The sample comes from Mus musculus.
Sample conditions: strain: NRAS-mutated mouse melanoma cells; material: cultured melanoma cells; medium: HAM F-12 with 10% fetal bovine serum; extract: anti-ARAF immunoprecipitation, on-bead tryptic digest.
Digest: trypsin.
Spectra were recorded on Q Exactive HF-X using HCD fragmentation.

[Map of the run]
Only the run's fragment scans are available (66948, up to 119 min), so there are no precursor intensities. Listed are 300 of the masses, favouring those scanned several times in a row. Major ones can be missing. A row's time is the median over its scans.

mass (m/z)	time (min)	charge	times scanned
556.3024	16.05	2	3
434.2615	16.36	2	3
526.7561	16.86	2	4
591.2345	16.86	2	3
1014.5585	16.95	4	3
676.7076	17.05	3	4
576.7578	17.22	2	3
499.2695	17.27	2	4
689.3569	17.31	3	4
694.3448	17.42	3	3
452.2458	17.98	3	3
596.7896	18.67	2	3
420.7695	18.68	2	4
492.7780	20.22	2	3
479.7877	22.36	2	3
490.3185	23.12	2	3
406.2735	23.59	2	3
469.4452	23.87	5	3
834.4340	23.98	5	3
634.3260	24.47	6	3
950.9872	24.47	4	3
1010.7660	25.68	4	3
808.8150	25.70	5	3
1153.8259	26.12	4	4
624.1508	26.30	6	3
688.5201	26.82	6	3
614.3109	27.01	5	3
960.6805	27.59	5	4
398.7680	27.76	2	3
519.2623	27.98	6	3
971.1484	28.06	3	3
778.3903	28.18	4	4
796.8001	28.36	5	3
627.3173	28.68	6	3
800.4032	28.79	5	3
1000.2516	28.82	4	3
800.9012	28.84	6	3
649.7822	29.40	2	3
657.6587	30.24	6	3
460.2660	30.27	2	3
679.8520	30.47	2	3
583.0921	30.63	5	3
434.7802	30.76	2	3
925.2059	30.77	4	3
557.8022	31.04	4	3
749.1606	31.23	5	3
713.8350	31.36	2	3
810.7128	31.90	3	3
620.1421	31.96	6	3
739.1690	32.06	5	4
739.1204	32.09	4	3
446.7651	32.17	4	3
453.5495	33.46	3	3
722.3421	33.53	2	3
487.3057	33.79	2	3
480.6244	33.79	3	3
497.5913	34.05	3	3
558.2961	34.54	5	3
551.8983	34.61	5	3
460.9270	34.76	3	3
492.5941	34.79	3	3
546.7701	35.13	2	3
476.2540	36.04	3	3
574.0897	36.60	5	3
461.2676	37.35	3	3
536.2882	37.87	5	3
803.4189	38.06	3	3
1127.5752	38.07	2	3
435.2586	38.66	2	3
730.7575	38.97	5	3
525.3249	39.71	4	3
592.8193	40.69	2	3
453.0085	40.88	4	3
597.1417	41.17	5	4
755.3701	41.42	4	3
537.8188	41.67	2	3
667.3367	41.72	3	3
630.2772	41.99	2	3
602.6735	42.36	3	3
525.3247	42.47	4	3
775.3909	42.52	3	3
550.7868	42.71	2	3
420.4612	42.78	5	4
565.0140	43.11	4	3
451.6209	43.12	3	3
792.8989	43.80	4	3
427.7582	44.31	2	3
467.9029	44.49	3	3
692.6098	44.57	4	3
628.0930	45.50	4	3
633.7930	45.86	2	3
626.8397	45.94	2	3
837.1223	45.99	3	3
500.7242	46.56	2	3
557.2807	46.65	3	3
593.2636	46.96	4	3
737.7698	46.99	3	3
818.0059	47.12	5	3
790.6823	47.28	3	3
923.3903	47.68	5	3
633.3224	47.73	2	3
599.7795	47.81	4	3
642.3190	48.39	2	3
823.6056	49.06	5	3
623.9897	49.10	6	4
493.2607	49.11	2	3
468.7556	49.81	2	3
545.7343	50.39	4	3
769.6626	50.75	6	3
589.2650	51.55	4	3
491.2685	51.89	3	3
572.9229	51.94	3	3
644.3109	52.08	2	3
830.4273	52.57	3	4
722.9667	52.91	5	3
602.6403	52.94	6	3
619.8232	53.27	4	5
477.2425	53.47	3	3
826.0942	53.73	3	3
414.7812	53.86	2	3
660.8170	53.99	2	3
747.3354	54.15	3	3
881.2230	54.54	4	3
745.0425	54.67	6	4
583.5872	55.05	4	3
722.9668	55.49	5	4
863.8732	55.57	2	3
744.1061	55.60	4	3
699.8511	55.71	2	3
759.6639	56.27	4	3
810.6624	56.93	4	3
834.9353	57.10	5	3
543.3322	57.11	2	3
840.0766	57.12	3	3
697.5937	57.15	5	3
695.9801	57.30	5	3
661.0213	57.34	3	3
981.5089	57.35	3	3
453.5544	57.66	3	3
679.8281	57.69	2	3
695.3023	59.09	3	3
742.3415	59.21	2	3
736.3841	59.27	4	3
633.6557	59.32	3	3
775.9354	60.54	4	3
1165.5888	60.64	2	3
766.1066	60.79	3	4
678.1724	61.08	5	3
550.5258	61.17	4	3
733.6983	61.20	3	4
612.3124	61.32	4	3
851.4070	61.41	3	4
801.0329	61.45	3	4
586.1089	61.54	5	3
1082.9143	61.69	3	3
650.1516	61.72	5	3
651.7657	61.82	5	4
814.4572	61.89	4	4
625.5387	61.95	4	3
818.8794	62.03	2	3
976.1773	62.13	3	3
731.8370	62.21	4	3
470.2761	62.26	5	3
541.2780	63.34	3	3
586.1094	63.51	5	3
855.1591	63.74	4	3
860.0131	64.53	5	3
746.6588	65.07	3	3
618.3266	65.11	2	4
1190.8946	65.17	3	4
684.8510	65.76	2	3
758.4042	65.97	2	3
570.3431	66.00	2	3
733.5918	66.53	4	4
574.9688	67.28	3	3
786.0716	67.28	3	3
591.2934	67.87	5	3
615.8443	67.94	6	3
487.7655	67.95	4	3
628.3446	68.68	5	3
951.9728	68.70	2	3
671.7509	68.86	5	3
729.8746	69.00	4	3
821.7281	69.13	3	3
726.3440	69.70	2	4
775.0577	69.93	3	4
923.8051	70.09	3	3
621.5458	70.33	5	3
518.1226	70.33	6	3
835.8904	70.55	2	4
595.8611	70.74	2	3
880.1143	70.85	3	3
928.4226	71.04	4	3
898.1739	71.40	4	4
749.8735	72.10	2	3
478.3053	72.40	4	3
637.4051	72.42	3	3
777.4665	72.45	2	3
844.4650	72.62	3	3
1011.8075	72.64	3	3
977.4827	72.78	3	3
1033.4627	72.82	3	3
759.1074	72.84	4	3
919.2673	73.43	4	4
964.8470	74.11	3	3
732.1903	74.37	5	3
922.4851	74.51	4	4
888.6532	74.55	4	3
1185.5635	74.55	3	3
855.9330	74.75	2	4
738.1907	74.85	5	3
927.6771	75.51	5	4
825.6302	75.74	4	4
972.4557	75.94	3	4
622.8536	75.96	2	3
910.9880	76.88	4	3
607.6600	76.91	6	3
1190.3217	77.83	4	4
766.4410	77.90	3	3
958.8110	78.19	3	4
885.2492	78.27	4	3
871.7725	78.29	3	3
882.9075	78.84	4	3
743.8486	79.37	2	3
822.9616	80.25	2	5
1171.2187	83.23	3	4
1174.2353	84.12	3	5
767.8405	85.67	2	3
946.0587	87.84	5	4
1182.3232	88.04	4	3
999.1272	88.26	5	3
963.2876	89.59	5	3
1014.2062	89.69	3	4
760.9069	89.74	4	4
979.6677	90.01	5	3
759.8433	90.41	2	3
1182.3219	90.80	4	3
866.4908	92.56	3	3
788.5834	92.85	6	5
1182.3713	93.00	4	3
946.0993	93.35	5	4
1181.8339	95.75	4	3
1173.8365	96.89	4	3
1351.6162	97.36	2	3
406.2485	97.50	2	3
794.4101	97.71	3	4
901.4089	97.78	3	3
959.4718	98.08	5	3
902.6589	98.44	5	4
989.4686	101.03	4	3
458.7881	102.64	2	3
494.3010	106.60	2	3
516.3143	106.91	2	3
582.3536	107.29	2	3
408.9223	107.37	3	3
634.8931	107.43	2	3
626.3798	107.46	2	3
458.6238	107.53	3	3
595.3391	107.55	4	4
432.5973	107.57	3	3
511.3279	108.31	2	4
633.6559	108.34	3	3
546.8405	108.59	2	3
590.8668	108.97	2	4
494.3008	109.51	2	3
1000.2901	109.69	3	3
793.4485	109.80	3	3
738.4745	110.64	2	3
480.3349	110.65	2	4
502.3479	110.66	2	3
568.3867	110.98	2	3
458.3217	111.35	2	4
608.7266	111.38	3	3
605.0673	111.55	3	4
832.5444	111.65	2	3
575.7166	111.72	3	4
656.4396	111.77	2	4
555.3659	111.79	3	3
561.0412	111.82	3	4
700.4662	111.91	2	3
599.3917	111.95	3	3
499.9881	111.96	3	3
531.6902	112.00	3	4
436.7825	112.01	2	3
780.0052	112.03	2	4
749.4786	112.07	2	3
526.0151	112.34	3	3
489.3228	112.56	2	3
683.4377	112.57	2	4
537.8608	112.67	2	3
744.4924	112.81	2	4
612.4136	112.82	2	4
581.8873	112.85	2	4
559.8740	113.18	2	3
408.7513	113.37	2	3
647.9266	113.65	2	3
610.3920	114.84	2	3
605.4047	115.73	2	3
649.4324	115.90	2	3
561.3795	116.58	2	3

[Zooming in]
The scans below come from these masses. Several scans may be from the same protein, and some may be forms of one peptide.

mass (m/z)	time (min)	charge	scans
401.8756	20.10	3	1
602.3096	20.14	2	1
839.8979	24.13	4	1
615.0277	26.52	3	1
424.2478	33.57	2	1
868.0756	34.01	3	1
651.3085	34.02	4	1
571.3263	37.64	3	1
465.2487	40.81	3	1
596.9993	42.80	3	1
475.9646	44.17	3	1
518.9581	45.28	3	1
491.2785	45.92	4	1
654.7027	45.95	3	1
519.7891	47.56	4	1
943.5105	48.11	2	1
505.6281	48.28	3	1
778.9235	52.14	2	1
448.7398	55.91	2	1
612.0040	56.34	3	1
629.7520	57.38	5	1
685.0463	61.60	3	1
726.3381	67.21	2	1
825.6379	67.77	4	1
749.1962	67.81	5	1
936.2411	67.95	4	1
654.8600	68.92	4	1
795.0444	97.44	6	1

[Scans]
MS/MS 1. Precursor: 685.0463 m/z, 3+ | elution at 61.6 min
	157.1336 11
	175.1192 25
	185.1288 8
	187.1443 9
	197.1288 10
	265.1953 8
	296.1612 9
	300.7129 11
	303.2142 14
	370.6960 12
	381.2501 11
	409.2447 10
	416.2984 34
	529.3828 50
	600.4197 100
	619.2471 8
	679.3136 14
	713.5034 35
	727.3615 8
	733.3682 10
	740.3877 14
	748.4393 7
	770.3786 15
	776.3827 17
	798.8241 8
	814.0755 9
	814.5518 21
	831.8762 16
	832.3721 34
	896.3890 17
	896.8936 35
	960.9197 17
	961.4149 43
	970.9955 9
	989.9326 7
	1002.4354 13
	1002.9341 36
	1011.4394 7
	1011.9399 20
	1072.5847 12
Fragment ions: y_9 1072.5847; b_6 740.3877; b_6²⁺ 370.6960
Peptide call: RIAHFDLKPENIMLLDK, probability 60%

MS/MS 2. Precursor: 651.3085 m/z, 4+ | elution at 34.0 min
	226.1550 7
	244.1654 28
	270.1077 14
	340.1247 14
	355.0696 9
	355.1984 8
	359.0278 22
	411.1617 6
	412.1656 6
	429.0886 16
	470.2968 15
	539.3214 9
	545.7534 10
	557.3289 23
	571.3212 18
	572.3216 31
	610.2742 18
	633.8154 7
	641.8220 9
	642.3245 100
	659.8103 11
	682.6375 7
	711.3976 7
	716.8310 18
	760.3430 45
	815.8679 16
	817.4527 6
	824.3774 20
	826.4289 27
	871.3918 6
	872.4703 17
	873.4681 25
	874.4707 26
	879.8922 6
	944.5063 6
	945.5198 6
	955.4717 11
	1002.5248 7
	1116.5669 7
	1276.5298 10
Fragment ions: y_2 244.1654; y_9²⁺ 545.7534; y_10²⁺ 610.2742; y_11²⁺ 659.8103; y_12²⁺ 716.8310; y_13²⁺ 760.3430; y_14²⁺ 824.3774; y_18³⁺ 682.6375; b_4 470.2968; b_5 557.3289; b_7 711.3976; b_8 826.4289; b_9 955.4717; y_2-H2O 226.1550; y_3-H2O 355.1984; y_14-NH3²⁺ 815.8679; y_15-H2O²⁺ 879.8922; b_5-H2O 539.3214; int PGD 270.1077
Peptide call: KLEVSPGDEQSNVETREESDEPK, probability 99%

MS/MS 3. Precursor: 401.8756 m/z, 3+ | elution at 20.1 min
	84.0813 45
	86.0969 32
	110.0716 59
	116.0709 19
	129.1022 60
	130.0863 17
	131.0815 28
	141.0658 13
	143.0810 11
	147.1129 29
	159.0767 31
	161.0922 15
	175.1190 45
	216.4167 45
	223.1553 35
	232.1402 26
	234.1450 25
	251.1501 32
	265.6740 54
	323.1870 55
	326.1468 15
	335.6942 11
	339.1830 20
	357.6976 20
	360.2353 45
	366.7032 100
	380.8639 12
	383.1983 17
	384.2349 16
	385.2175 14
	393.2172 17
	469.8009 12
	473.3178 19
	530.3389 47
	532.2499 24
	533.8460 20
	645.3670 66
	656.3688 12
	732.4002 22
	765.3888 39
Fragment ions: y_1 147.1129; y_2 234.1450; y_6 765.3888; y_6²⁺ 383.1983; y_8³⁺ 339.1830; b_3 326.1468; y_1-H2O 129.1022; y_1-NH3 130.0863; a_2 161.0922; int PYRD 532.2499; imm K-NH3 84.0813; imm L/I 86.0969; imm H 110.0716
Peptide call: STHIPYRDSK, probability 90%

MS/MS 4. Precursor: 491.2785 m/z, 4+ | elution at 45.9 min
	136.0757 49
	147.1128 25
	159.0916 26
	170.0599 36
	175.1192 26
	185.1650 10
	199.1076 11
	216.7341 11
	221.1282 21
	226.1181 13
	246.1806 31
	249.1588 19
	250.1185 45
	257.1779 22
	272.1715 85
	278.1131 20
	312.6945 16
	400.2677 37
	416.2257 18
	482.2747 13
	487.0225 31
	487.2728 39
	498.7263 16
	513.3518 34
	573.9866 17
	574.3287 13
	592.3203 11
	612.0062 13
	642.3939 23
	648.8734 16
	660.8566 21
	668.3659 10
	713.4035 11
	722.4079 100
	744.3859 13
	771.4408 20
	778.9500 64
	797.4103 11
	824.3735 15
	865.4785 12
Fragment ions: y_1 175.1192; y_2 272.1715; y_3 400.2677; y_4 513.3518; y_4²⁺ 257.1779; y_5 642.3939; y_6 771.4408; y_11²⁺ 648.8734; y_12²⁺ 722.4079; y_13²⁺ 778.9500; y_14³⁺ 573.9866; y_15³⁺ 612.0062; b_11²⁺ 660.8566; y_5-H2O²⁺ 312.6945; y_12-H2O²⁺ 713.4035; b_2-NH3 226.1181; precursor-NH3⁴⁺ 487.0225; int NY-CO 250.1185; int NY 278.1131; imm Y 136.0757; precursor-NH3⁴⁺ isotope 487.2728
Peptide call: KNYIFLRNAAEELKPR, probability 99%

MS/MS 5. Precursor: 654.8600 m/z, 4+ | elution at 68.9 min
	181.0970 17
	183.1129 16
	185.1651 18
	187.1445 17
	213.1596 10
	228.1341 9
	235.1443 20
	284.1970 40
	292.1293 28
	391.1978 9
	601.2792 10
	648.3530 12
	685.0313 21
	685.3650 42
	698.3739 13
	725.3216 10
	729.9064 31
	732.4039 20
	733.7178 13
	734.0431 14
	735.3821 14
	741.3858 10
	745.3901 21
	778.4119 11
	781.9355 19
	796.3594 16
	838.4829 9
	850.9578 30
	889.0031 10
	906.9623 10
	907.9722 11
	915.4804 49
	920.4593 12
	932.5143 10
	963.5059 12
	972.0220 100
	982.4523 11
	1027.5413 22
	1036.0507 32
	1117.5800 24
Fragment ions: y_12²⁺ 729.9064; y_14²⁺ 850.9578; y_15²⁺ 915.4804; y_16²⁺ 972.0220; y_16³⁺ 648.3530; y_17²⁺ 1036.0507; y_18²⁺ 1117.5800; y_18³⁺ 745.3901; y_19³⁺ 778.4119; b_3 284.1970; y_15-NH3²⁺ 906.9623; y_16-NH3²⁺ 963.5059; y_17-NH3²⁺ 1027.5413; int IV-CO 185.1651; int IV 213.1596; int YQ 292.1293; int VYQ 391.1978
Peptide call: GLIVYQLENQPSEFRRIESPLK, probability 90%

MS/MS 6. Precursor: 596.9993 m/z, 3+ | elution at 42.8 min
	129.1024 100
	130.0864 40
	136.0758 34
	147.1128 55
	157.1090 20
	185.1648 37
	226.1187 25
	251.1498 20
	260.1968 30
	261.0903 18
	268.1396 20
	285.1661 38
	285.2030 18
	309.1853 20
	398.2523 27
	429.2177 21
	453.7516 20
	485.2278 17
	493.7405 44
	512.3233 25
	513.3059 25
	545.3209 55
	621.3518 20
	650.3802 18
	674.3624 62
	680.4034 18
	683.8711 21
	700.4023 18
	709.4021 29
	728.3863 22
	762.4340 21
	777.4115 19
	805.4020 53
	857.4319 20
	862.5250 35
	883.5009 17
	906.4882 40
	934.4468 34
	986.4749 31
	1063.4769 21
Fragment ions: y_1 147.1128; y_2 260.1968; y_6 680.4034; y_8 906.4882; y_8²⁺ 453.7516; b_4 512.3233; b_7 883.5009; b_12²⁺ 683.8711; y_1-H2O 129.1024; y_1-NH3 130.0864; imm Y 136.0758
Peptide call: RLELKENPETGVYIK, probability 90%

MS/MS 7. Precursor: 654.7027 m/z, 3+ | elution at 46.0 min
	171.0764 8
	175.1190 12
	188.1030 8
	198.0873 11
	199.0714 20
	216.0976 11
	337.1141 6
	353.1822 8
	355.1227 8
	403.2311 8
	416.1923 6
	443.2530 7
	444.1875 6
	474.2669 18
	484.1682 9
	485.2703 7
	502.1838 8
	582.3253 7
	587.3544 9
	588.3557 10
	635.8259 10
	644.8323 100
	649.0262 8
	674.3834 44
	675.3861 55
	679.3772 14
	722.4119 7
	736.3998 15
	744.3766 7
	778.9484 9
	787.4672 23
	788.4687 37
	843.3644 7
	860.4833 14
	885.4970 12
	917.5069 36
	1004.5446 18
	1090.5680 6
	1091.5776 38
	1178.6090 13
The same neutral mass as scan 4, at another charge and at about the same time. Shared peaks include scan 4's y_1, y_12²⁺ and y_13²⁺.
Fragment ions: y_1 175.1190; y_12²⁺ 722.4119; y_13²⁺ 778.9484; y_14²⁺ 860.4833; y_15²⁺ 917.5069; b_15-H2O²⁺ 885.4970; precursor-NH3³⁺ 649.0262
Peptide call: KNYIFLRNAAEELKPR, probability 90%
Apparently also in the isolation window: QSSSEISLAVER (2+, m/z 653.34): b_2 216.0976; y_3 403.2311; y_4 474.2669; y_5 587.3544; y_6 674.3834; y_7 787.4672

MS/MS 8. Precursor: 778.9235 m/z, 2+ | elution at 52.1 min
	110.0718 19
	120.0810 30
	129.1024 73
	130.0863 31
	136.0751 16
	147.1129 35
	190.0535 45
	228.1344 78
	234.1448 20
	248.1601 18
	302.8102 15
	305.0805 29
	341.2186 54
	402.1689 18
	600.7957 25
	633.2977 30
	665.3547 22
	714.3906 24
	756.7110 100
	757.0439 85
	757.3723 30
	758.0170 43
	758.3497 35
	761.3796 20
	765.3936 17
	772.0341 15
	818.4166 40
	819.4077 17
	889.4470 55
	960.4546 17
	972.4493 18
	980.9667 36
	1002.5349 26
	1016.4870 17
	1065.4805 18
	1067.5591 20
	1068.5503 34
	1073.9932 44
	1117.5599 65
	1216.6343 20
Fragment ions: y_1 147.1129; y_7 818.4166; y_8 889.4470; y_9 1002.5349; y_10 1117.5599; y_11 1216.6343; y_12²⁺ 665.3547; b_2 228.1344; b_3 341.2186; y_1-H2O 129.1024; y_1-NH3 130.0863
Peptide call: LNLVDLAGSERQNK, probability 99%

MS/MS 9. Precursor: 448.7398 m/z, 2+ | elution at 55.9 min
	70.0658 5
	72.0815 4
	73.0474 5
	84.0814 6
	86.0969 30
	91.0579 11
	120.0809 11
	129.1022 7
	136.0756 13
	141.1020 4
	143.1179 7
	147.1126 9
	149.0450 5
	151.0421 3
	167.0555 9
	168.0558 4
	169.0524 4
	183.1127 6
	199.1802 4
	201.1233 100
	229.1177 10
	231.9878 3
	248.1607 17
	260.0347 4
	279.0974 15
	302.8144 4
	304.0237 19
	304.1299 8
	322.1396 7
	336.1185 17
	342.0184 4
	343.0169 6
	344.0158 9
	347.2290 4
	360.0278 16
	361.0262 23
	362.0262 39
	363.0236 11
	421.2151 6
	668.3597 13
Fragment ions: y_1 147.1126; y_2 248.1607; y_3 347.2290; y_6 668.3597; b_2 229.1177; y_1-H2O 129.1022; a_2 201.1233; int SSF-H2O 304.1299; int SSF 322.1396; imm V 72.0815; imm K-NH3 84.0814; imm L/I 86.0969; imm F 120.0809
Peptide call: DLSSFVTK, probability 90%

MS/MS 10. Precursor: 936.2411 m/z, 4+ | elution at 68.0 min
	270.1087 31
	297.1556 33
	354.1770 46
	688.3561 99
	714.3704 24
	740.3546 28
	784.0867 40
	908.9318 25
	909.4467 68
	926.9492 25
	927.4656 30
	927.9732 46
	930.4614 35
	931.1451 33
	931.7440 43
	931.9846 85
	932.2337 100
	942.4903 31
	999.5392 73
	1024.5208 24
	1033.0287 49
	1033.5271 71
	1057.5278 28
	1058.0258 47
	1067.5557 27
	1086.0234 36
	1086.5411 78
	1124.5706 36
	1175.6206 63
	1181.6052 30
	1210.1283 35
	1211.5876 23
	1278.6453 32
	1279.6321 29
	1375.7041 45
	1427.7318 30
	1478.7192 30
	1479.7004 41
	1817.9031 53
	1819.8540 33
Fragment ions: y_9 1067.5557; y_10 1181.6052; y_11 1278.6453; y_12 1375.7041; y_12²⁺ 688.3561; b_3-NH3 354.1770; b_22-NH3²⁺ 1175.6206; precursor-H2O⁴⁺ 931.7440; precursor-NH3⁴⁺ 931.9846; precursor-NH3⁴⁺ isotope 932.2337
Peptide call: QNKPTGFALGSIEGRVAIHYINPPNPAKDNFTFK, probability 60%

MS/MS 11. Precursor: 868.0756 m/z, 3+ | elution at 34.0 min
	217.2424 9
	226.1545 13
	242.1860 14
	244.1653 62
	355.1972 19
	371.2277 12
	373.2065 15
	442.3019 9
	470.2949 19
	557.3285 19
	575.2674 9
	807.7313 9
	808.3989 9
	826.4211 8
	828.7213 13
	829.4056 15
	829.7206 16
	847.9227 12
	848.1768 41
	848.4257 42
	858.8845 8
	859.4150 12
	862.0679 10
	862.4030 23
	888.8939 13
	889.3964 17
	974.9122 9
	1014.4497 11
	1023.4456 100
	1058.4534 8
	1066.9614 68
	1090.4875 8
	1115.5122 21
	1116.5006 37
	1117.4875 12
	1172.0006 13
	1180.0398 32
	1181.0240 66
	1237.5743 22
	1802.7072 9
The same neutral mass as scan 2, at another charge and at about the same time. Shared peaks include scan 2's b_4, b_5, b_8 and y_2.
Fragment ions: y_2 244.1653; y_3 373.2065; y_5 575.2674; y_9 1090.4875; y_15²⁺ 888.8939; y_17²⁺ 974.9122; y_18²⁺ 1023.4456; y_19²⁺ 1066.9614; y_20²⁺ 1116.5006; y_21²⁺ 1181.0240; y_22²⁺ 1237.5743; b_2 242.1860; b_3 371.2277; b_4 470.2949; b_5 557.3285; b_8 826.4211; b_20²⁺ 1115.5122; b_21²⁺ 1180.0398; y_2-H2O 226.1545; y_3-H2O 355.1972; y_18-H2O²⁺ 1014.4497; y_19-NH3²⁺ 1058.4534; y_21-H2O²⁺ 1172.0006; a_4 442.3019; precursor-H2O³⁺ 862.0679; precursor-NH3³⁺ 862.4030; y_15²⁺ isotope 889.3964
Peptide call: KLEVSPGDEQSNVETREESDEPK, probability 99%

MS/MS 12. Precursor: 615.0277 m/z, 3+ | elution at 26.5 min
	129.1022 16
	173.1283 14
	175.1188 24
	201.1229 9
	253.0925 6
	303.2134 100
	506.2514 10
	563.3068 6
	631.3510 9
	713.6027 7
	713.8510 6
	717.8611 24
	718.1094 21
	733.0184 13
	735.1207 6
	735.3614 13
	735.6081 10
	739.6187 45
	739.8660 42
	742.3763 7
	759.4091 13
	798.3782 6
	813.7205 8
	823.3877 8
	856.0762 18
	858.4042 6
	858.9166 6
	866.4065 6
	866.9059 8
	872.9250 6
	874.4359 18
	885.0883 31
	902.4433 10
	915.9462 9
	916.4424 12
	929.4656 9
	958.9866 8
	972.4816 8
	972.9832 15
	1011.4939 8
Fragment ions: none made
Peptide call: unknown

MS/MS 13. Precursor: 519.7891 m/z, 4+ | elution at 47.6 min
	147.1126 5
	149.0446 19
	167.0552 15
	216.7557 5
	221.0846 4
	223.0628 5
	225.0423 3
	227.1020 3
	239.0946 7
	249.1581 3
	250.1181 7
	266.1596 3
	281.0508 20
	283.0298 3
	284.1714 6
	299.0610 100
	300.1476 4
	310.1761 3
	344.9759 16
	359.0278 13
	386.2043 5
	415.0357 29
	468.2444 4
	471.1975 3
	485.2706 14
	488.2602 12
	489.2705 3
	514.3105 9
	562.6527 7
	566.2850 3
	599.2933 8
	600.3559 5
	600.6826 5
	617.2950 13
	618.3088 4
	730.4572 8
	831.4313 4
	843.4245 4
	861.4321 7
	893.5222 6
Fragment ions: y_1 147.1126; y_4 514.3105; y_14³⁺ 562.6527; y_15³⁺ 600.3559; b_8-NH3²⁺ 488.2602; a_2 250.1181
Peptide call: NYIFLRNAAEELKPRNK, probability 90%

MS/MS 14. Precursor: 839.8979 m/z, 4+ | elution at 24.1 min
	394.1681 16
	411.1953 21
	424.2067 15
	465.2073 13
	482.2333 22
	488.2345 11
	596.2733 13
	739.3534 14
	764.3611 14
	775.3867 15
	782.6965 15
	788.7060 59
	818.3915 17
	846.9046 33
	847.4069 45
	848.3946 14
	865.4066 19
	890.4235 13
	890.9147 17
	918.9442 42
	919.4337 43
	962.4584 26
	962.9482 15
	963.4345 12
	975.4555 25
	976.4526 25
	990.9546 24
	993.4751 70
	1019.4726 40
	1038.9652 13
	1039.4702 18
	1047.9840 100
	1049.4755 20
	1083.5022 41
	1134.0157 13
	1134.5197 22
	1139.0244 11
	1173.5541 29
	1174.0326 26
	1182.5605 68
Fragment ions: y_15²⁺ 739.3534; y_17²⁺ 818.3915; y_18²⁺ 846.9046; y_19²⁺ 890.4235; y_20²⁺ 918.9442; y_21²⁺ 962.4584; y_22²⁺ 990.9546; y_23²⁺ 1019.4726; y_24²⁺ 1047.9840; y_25²⁺ 1083.5022; y_26²⁺ 1134.0157; y_27²⁺ 1182.5605; y_27³⁺ 788.7060; b_5 411.1953; b_6 482.2333; b_8 596.2733; b_10 764.3611; b_11 865.4066; b_12 993.4751; y_24-H2O²⁺ 1038.9652; y_24-NH3²⁺ 1039.4702; y_27-NH3²⁺ 1174.0326; b_5-NH3 394.1681; b_6-NH3 465.2073; b_11-H2O 847.4069; b_11-NH3 848.3946; b_12-H2O 975.4555; b_12-NH3 976.4526; b_14-H2O 1173.5541; y_26²⁺ isotope 1134.5197
Peptide call: AGPNAAGGPATQPTAGGGSGSGSASGSASSGERPKEASK, probability 90%

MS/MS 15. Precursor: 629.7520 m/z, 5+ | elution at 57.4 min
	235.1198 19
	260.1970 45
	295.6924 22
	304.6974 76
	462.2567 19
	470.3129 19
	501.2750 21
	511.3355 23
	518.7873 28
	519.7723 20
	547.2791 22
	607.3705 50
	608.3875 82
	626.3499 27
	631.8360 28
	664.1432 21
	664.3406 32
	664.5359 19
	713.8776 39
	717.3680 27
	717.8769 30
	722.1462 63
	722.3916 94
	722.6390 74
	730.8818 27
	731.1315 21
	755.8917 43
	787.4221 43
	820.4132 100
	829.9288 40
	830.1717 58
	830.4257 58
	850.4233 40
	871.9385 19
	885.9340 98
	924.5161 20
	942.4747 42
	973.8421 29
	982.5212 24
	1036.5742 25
Fragment ions: y_2 260.1970; b_5 501.2750; b_9²⁺ 462.2567; b_10²⁺ 519.7723; y_17-H2O²⁺ 924.5161; b_12-NH3²⁺ 631.8360; precursor-NH3⁵⁺ 626.3499
Peptide call: RTAATIATHDLQAVRGPLLYAARPPEDLK, probability 60%

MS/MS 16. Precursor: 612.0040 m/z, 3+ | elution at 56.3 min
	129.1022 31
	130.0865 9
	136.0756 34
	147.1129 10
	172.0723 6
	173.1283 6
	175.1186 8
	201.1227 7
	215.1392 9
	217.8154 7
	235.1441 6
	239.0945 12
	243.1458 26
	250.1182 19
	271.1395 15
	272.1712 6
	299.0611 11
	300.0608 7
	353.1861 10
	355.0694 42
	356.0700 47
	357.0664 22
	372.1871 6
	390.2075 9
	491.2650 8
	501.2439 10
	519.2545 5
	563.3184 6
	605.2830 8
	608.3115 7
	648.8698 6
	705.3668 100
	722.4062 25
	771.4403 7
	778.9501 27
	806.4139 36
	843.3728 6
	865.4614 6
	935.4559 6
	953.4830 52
Compared with scan 4, this peptide measures about 128.09 Da lighter. The peaks in common include that scan's y_1, y_2, y_6, y_11²⁺, y_12²⁺ and y_13²⁺.
Fragment ions: y_1 175.1186; y_2 272.1712; y_6 771.4403; y_11²⁺ 648.8698; y_12²⁺ 722.4062; y_13²⁺ 778.9501; a_2 250.1182; imm Y 136.0756
Peptide call: NYIFLRNAAEELKPR, probability 90%

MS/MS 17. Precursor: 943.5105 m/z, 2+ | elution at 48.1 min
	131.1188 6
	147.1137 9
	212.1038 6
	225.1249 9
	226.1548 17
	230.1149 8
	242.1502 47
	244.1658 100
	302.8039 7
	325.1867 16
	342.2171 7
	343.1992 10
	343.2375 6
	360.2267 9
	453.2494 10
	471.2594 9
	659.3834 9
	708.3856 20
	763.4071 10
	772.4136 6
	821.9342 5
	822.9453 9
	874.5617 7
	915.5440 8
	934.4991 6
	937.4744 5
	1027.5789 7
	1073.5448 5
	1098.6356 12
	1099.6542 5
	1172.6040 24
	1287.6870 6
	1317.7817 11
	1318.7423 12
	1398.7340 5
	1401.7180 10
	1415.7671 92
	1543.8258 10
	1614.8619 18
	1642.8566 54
Fragment ions: y_1 147.1137; y_2 244.1658; y_3 343.2375; y_9 1027.5789; y_10 1098.6356; y_13 1415.7671; y_13²⁺ 708.3856; y_14 1543.8258; y_14²⁺ 772.4136; y_15²⁺ 822.9453; b_2 242.1502; b_3 343.1992; b_4 471.2594; b_15 1642.8566; b_15²⁺ 821.9342; y_2-H2O 226.1548; y_13-NH3 1398.7340; y_14-H2O²⁺ 763.4071; b_2-NH3 225.1249; b_3-H2O 325.1867; b_4-H2O 453.2494; a_15 1614.8619; precursor-H2O²⁺ 934.4991; int QT-H2O 212.1038; int QT 230.1149
Peptide call: IQTQPGYANTLREAVPK, probability 99%

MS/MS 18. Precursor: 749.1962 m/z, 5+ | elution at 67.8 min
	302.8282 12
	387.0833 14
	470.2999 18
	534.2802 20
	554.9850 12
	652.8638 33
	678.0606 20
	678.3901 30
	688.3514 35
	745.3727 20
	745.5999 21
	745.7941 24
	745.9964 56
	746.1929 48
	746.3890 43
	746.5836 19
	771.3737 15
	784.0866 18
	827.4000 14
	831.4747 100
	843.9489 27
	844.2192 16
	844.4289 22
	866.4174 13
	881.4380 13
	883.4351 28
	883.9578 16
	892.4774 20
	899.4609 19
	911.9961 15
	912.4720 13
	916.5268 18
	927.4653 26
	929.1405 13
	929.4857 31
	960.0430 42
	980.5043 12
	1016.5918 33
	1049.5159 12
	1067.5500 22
Fragment ions: y_6 771.3737; y_7 899.4609; y_9 1067.5500; y_9²⁺ 534.2802; y_12²⁺ 688.3514; y_13²⁺ 745.3727; y_15²⁺ 883.4351; y_25³⁺ 929.1405; b_8 844.4289; b_25³⁺ 892.4774; y_7-H2O 881.4380; b_8-NH3 827.4000; b_18-NH3²⁺ 911.9961; precursor-H2O⁵⁺ 745.5999; precursor-NH3⁵⁺ 745.7941; precursor-NH3⁵⁺ isotope 745.9964; precursor-NH3⁵⁺ 2nd isotope 746.1929; precursor-NH3⁵⁺ 3rd isotope 746.3890
Peptide call: QNKPTGFALGSIEGRVAIHYINPPNPAKDNFTFK, probability 60%

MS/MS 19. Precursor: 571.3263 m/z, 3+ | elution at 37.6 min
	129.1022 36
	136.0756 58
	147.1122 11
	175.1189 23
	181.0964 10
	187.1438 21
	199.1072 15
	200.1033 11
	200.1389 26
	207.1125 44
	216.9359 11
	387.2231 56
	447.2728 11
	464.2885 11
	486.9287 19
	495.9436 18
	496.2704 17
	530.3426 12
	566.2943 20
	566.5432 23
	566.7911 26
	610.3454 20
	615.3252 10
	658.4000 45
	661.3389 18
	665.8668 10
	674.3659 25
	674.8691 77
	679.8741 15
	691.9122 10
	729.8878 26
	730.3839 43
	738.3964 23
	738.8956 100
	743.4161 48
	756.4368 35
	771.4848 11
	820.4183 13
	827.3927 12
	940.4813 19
Fragment ions: y_1 175.1189; y_5 530.3426; y_7 658.4000; y_8 771.4848; y_14²⁺ 691.9122; y_15²⁺ 756.4368; b_2 200.1033; b_9 940.4813; y_3-NH3²⁺ 200.1389
Peptide call: AQEEARAALLGAGGLKR picked at isotope +1, probability 90%

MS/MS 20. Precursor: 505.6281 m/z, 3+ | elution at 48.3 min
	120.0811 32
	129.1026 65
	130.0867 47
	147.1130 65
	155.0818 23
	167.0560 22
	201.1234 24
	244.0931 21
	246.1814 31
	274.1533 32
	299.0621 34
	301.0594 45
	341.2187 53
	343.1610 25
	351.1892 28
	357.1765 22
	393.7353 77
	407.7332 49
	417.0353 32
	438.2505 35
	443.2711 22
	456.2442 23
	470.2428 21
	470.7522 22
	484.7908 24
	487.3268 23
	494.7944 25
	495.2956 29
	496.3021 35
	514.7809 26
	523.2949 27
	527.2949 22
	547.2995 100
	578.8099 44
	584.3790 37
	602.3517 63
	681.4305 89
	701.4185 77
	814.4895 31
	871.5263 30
Fragment ions: y_1 147.1130; y_2 246.1814; y_4 487.3268; y_5 602.3517; y_6 701.4185; y_8 871.5263; y_9²⁺ 484.7908; b_4 547.2995; b_4²⁺ 274.1533; b_6²⁺ 351.1892; b_7²⁺ 407.7332; b_9²⁺ 514.7809; b_10²⁺ 578.8099; y_1-H2O 129.1026; y_1-NH3 130.0867; int PG 155.0818; int DQ 244.0931; int QLV 341.2187; int VDQ 343.1610; int DQL 357.1765; int LVDQ 456.2442; imm F 120.0811
Peptide call: RFKDPGLVDQLVK, probability 99%

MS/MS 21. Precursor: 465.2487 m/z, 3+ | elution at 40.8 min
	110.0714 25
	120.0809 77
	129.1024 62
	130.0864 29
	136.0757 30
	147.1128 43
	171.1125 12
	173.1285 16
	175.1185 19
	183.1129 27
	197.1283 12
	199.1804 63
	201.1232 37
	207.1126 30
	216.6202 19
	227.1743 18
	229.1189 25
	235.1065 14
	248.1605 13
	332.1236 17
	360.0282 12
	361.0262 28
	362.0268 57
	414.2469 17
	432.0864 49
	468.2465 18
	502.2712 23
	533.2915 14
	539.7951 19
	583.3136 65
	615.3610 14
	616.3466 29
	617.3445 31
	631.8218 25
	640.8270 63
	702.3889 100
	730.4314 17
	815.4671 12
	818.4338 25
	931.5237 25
Fragment ions: y_1 147.1128; y_2 248.1605; y_5 533.2915; y_7 818.4338; y_8 931.5237; y_9²⁺ 539.7951; y_10²⁺ 583.3136; y_11²⁺ 640.8270; b_2 229.1189; y_1-H2O 129.1024; y_1-NH3 130.0864; y_11-H2O²⁺ 631.8218; a_2 201.1232; imm F 120.0809
Peptide call: LDSFLERPSTTK, probability 99%
Apparently also in the isolation window: LLSLQAQR (2+, m/z 464.78): y_1 175.1185; b_2 227.1743; y_4 502.2712; y_5 615.3610; y_6 702.3889; y_7 815.4671

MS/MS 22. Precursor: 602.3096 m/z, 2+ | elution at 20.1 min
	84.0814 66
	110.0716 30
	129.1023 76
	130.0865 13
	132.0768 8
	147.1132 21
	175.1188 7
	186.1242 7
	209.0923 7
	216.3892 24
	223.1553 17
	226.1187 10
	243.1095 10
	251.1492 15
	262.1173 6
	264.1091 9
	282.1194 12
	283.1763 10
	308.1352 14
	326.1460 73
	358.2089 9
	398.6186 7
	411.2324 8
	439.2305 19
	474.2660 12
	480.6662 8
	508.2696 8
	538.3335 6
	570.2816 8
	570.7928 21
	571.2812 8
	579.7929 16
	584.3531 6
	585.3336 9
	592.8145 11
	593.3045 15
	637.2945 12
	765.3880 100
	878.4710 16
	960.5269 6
The same neutral mass as scan 3, in a different charge state and at about the same time. The peaks in common include that scan's b_3, y_1 and y_6.
Fragment ions: y_1 147.1132; y_6 765.3880; y_7 878.4710; y_8²⁺ 508.2696; b_3 326.1460; b_4 439.2305; y_1-H2O 129.1023; y_1-NH3 130.0865; b_3-H2O 308.1352; a_4 411.2324; precursor-H2O²⁺ 593.3045; int HI-CO 223.1553; int HI 251.1492; imm K-NH3 84.0814; imm H 110.0716
Peptide call: STHIPYRDSK, probability 90%

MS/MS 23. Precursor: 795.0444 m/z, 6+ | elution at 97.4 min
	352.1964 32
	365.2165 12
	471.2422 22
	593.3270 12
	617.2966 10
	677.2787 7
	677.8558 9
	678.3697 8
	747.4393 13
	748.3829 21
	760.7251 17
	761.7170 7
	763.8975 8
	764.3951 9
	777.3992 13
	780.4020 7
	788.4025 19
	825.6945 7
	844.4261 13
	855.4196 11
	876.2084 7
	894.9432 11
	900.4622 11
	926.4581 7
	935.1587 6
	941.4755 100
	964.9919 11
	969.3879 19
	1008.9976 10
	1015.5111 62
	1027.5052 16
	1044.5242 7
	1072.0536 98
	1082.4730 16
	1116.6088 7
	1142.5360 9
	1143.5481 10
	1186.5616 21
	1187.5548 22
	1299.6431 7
Fragment ions: none made
Peptide call: no reliable match
Some peaks fit a peptide that may have been co-isolated: THLTELQRFLDTAFDLDAFK (3+, m/z 794.41): b_3 352.1964; y_3 365.2165; y_5 593.3270; y_7 855.4196; y_8 926.4581; y_9 1027.5052; y_10 1142.5360

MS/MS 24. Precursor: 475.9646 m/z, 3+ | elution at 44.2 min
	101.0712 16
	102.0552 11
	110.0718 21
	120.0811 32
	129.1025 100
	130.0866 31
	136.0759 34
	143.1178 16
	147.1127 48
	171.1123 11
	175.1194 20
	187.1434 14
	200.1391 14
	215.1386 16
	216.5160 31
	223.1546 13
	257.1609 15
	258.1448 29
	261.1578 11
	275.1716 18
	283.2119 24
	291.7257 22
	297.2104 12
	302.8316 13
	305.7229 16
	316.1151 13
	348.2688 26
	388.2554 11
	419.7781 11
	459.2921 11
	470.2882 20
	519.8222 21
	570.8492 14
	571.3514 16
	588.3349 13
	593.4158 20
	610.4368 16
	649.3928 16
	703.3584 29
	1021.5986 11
Fragment ions: y_1 147.1127; y_2 275.1716; y_3 388.2554; y_4 459.2921; y_5 588.3349; y_6 703.3584; y_11²⁺ 649.3928; b_5 610.4368; b_5²⁺ 305.7229; b_7²⁺ 419.7781; b_9²⁺ 519.8222; y_1-H2O 129.1025; y_1-NH3 130.0866; y_2-H2O 257.1609; y_2-NH3 258.1448; b_5-NH3 593.4158; b_5-NH3²⁺ 297.2104; b_9-NH3 1021.5986; precursor-NH3³⁺ 470.2882; int DEA 316.1151; imm Q 101.0712; imm E 102.0552
Peptide call: KVRLLIDEAIQK, probability 99%

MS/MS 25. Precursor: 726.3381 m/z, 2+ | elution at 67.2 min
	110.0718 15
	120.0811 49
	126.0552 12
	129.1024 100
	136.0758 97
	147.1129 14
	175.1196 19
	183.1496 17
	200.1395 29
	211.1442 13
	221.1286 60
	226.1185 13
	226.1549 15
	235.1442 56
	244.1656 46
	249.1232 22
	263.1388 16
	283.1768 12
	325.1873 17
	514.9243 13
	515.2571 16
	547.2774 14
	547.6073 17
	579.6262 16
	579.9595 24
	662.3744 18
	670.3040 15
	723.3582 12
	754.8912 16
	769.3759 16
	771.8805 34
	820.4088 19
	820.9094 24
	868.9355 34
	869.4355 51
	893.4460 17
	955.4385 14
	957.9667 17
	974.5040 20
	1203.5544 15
Fragment ions: y_1 147.1129; y_6 670.3040; y_7 769.3759; y_9 955.4385; y_11 1203.5544; b_2 249.1232; y_1-H2O 129.1024; a_2 221.1286; imm F 120.0811; imm Y 136.0758
Peptide call: TFTFDAVYDASSK, probability 90%

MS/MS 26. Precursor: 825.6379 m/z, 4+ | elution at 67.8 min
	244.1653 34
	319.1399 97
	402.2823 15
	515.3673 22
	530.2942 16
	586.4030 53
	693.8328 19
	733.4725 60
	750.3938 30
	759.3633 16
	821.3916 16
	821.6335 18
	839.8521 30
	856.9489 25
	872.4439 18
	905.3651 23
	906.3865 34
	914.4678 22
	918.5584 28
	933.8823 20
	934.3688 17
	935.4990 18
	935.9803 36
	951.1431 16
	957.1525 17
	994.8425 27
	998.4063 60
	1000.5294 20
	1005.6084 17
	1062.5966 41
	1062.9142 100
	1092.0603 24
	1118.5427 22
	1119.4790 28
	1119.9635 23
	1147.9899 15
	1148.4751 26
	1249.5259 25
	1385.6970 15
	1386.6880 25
Fragment ions: y_3 402.2823; y_4 515.3673; y_5 586.4030; y_6 733.4725; y_8 918.5584; y_10 1062.5966; b_7 906.3865; b_10 1249.5259; b_13²⁺ 839.8521; b_14²⁺ 905.3651; b_15²⁺ 933.8823; b_16²⁺ 998.4063; b_17²⁺ 1062.9142; b_18²⁺ 1119.4790; b_19²⁺ 1147.9899; precursor-NH3⁴⁺ 821.3916
Peptide call: (+42.01)-STFRQEDVEDHYEMGEELGSGQFAIVRK, probability 99%
Apparently also in the isolation window: NGFIQSLKDDPSQSANVLGEAQKLNDSQAPK (4+, m/z 825.67): y_2 244.1653; b_3 319.1399; y_5 530.2942; y_7 759.3633; y_8 872.4439; b_10 1118.5427; y_13 1385.6970

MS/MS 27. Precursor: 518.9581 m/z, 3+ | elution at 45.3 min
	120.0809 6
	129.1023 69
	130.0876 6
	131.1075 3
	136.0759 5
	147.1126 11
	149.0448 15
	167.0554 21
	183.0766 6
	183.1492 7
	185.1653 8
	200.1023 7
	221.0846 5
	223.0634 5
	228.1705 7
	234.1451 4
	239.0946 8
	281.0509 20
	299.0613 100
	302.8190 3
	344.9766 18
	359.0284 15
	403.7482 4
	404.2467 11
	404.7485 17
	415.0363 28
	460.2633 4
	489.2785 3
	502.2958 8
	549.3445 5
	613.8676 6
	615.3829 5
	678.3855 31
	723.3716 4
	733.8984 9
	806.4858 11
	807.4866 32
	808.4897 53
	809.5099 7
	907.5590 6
Fragment ions: y_1 147.1126; y_6 502.2958; y_7 615.3829; y_12²⁺ 549.3445; y_13²⁺ 613.8676; y_14²⁺ 678.3855; b_2 200.1023; y_1-H2O 129.1023; y_1-NH3 130.0876; y_15-NH3²⁺ 733.8984; b_2-NH3 183.0766
Peptide call: AQEEARAALLGAGGLK, probability 90%

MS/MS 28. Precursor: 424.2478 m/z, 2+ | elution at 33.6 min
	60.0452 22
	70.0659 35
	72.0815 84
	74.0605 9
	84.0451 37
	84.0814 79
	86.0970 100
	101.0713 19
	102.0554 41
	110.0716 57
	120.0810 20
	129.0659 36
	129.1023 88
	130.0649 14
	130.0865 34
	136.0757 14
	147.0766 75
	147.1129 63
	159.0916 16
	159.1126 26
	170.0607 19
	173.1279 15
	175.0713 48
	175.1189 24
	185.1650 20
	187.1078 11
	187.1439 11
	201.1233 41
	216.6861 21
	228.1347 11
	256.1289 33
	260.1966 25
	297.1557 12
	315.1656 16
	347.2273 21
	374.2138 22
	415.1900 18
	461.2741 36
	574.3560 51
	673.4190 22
Fragment ions: y_1 147.1129; y_2 260.1966; y_3 347.2273; y_4 461.2741; y_5 574.3560; y_6 673.4190; b_2 175.0713; y_1-H2O 129.1023; y_1-NH3 130.0865; b_3-H2O 256.1289; a_1 60.0452; a_2 147.0766; int SV-CO 159.1126; int SL-CO 173.1279; int SV 187.1078; int SL 201.1233; int IN 228.1347; int INS-H2O 297.1557; int INS 315.1656; imm V 72.0815; imm K-NH3 84.0814; imm L/I 86.0970
Peptide call: SSVINSLK, probability 99%

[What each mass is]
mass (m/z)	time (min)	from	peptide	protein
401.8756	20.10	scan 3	STHIPYRDSK	Kif3c (or a close relative)
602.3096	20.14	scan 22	STHIPYRDSK	Kif3c (or a close relative)
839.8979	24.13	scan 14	AGPNAAGGPATQPTAGGGSGSGSASGSASSGERPKEASK	Kif3c
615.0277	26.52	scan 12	not assigned	-
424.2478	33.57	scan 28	SSVINSLK	Gnl3
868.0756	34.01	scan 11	KLEVSPGDEQSNVETREESDEPK	Gnl3
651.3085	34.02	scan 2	KLEVSPGDEQSNVETREESDEPK	Gnl3
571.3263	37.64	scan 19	AQEEARAALLGAGGLKR picked at isotope +1	Dapk3
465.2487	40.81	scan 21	LDSFLERPSTTK	Kif3c
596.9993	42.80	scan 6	RLELKENPETGVYIK	Kif3c
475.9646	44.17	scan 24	KVRLLIDEAIQK	Sars1
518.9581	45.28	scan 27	AQEEARAALLGAGGLK	Dapk3
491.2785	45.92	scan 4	KNYIFLRNAAEELKPR	Rae1
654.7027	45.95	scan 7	KNYIFLRNAAEELKPR	Rae1
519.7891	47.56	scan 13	NYIFLRNAAEELKPRNK	Rae1
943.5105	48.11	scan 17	IQTQPGYANTLREAVPK	Slc25a3
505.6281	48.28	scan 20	RFKDPGLVDQLVK	Sars1
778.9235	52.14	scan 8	LNLVDLAGSERQNK	Kif3c
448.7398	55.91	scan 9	DLSSFVTK	Kif3c (or a close relative)
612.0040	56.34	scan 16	NYIFLRNAAEELKPR	Rae1
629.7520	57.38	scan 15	RTAATIATHDLQAVRGPLLYAARPPEDLK (uncertain)	Lrrc47, if the peptide is right
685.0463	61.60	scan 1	RIAHFDLKPENIMLLDK (uncertain)	Dapk3, if the peptide is right
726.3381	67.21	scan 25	TFTFDAVYDASSK	Kif3c
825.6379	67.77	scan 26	(+42.01)-STFRQEDVEDHYEMGEELGSGQFAIVRK	Dapk3
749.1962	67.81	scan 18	QNKPTGFALGSIEGRVAIHYINPPNPAKDNFTFK (uncertain)	Rae1, if the peptide is right
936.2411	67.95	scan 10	QNKPTGFALGSIEGRVAIHYINPPNPAKDNFTFK (uncertain)	Rae1, if the peptide is right
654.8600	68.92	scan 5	GLIVYQLENQPSEFRRIESPLK	Rae1
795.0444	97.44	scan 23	not assigned	-

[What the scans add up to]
- Scans 2, 11 and 28: 2 peptides of Guanine nucleotide-binding protein-like 3 (Gnl3, Q8CI11). These scans cover residues 91-113 and 263-270 of its 538 residues.
- Scans 3, 6, 8, 9, 14, 21, 22 and 25: 7 peptides of Kinesin-like protein KIF3C (Kif3c, O35066). These scans cover residues 57-69, 164-186, 242-294, 314-323 and 747-758 of its 796 residues. 2 of the peptides could also come from a close relative.
- Scans 4, 5, 7, 13 and 16: 4 peptides of mRNA export factor (Rae1, Q8C570). These scans cover residues 191-212 and 350-367 of its 368 residues. Scans 10 and 18 may belong here too.
- Scans 19, 26 and 27: 3 peptides of Death-associated protein kinase 3 (Dapk3, O54784). These scans cover residues 2-29 and 390-406 of its 448 residues. Scan 1 may belong here too.
- Scans 20 and 24: 2 peptides of Serine--tRNA ligase, cytoplasmic (Sars1, P26638). These scans cover residues 26-38 and 105-116 of its 512 residues.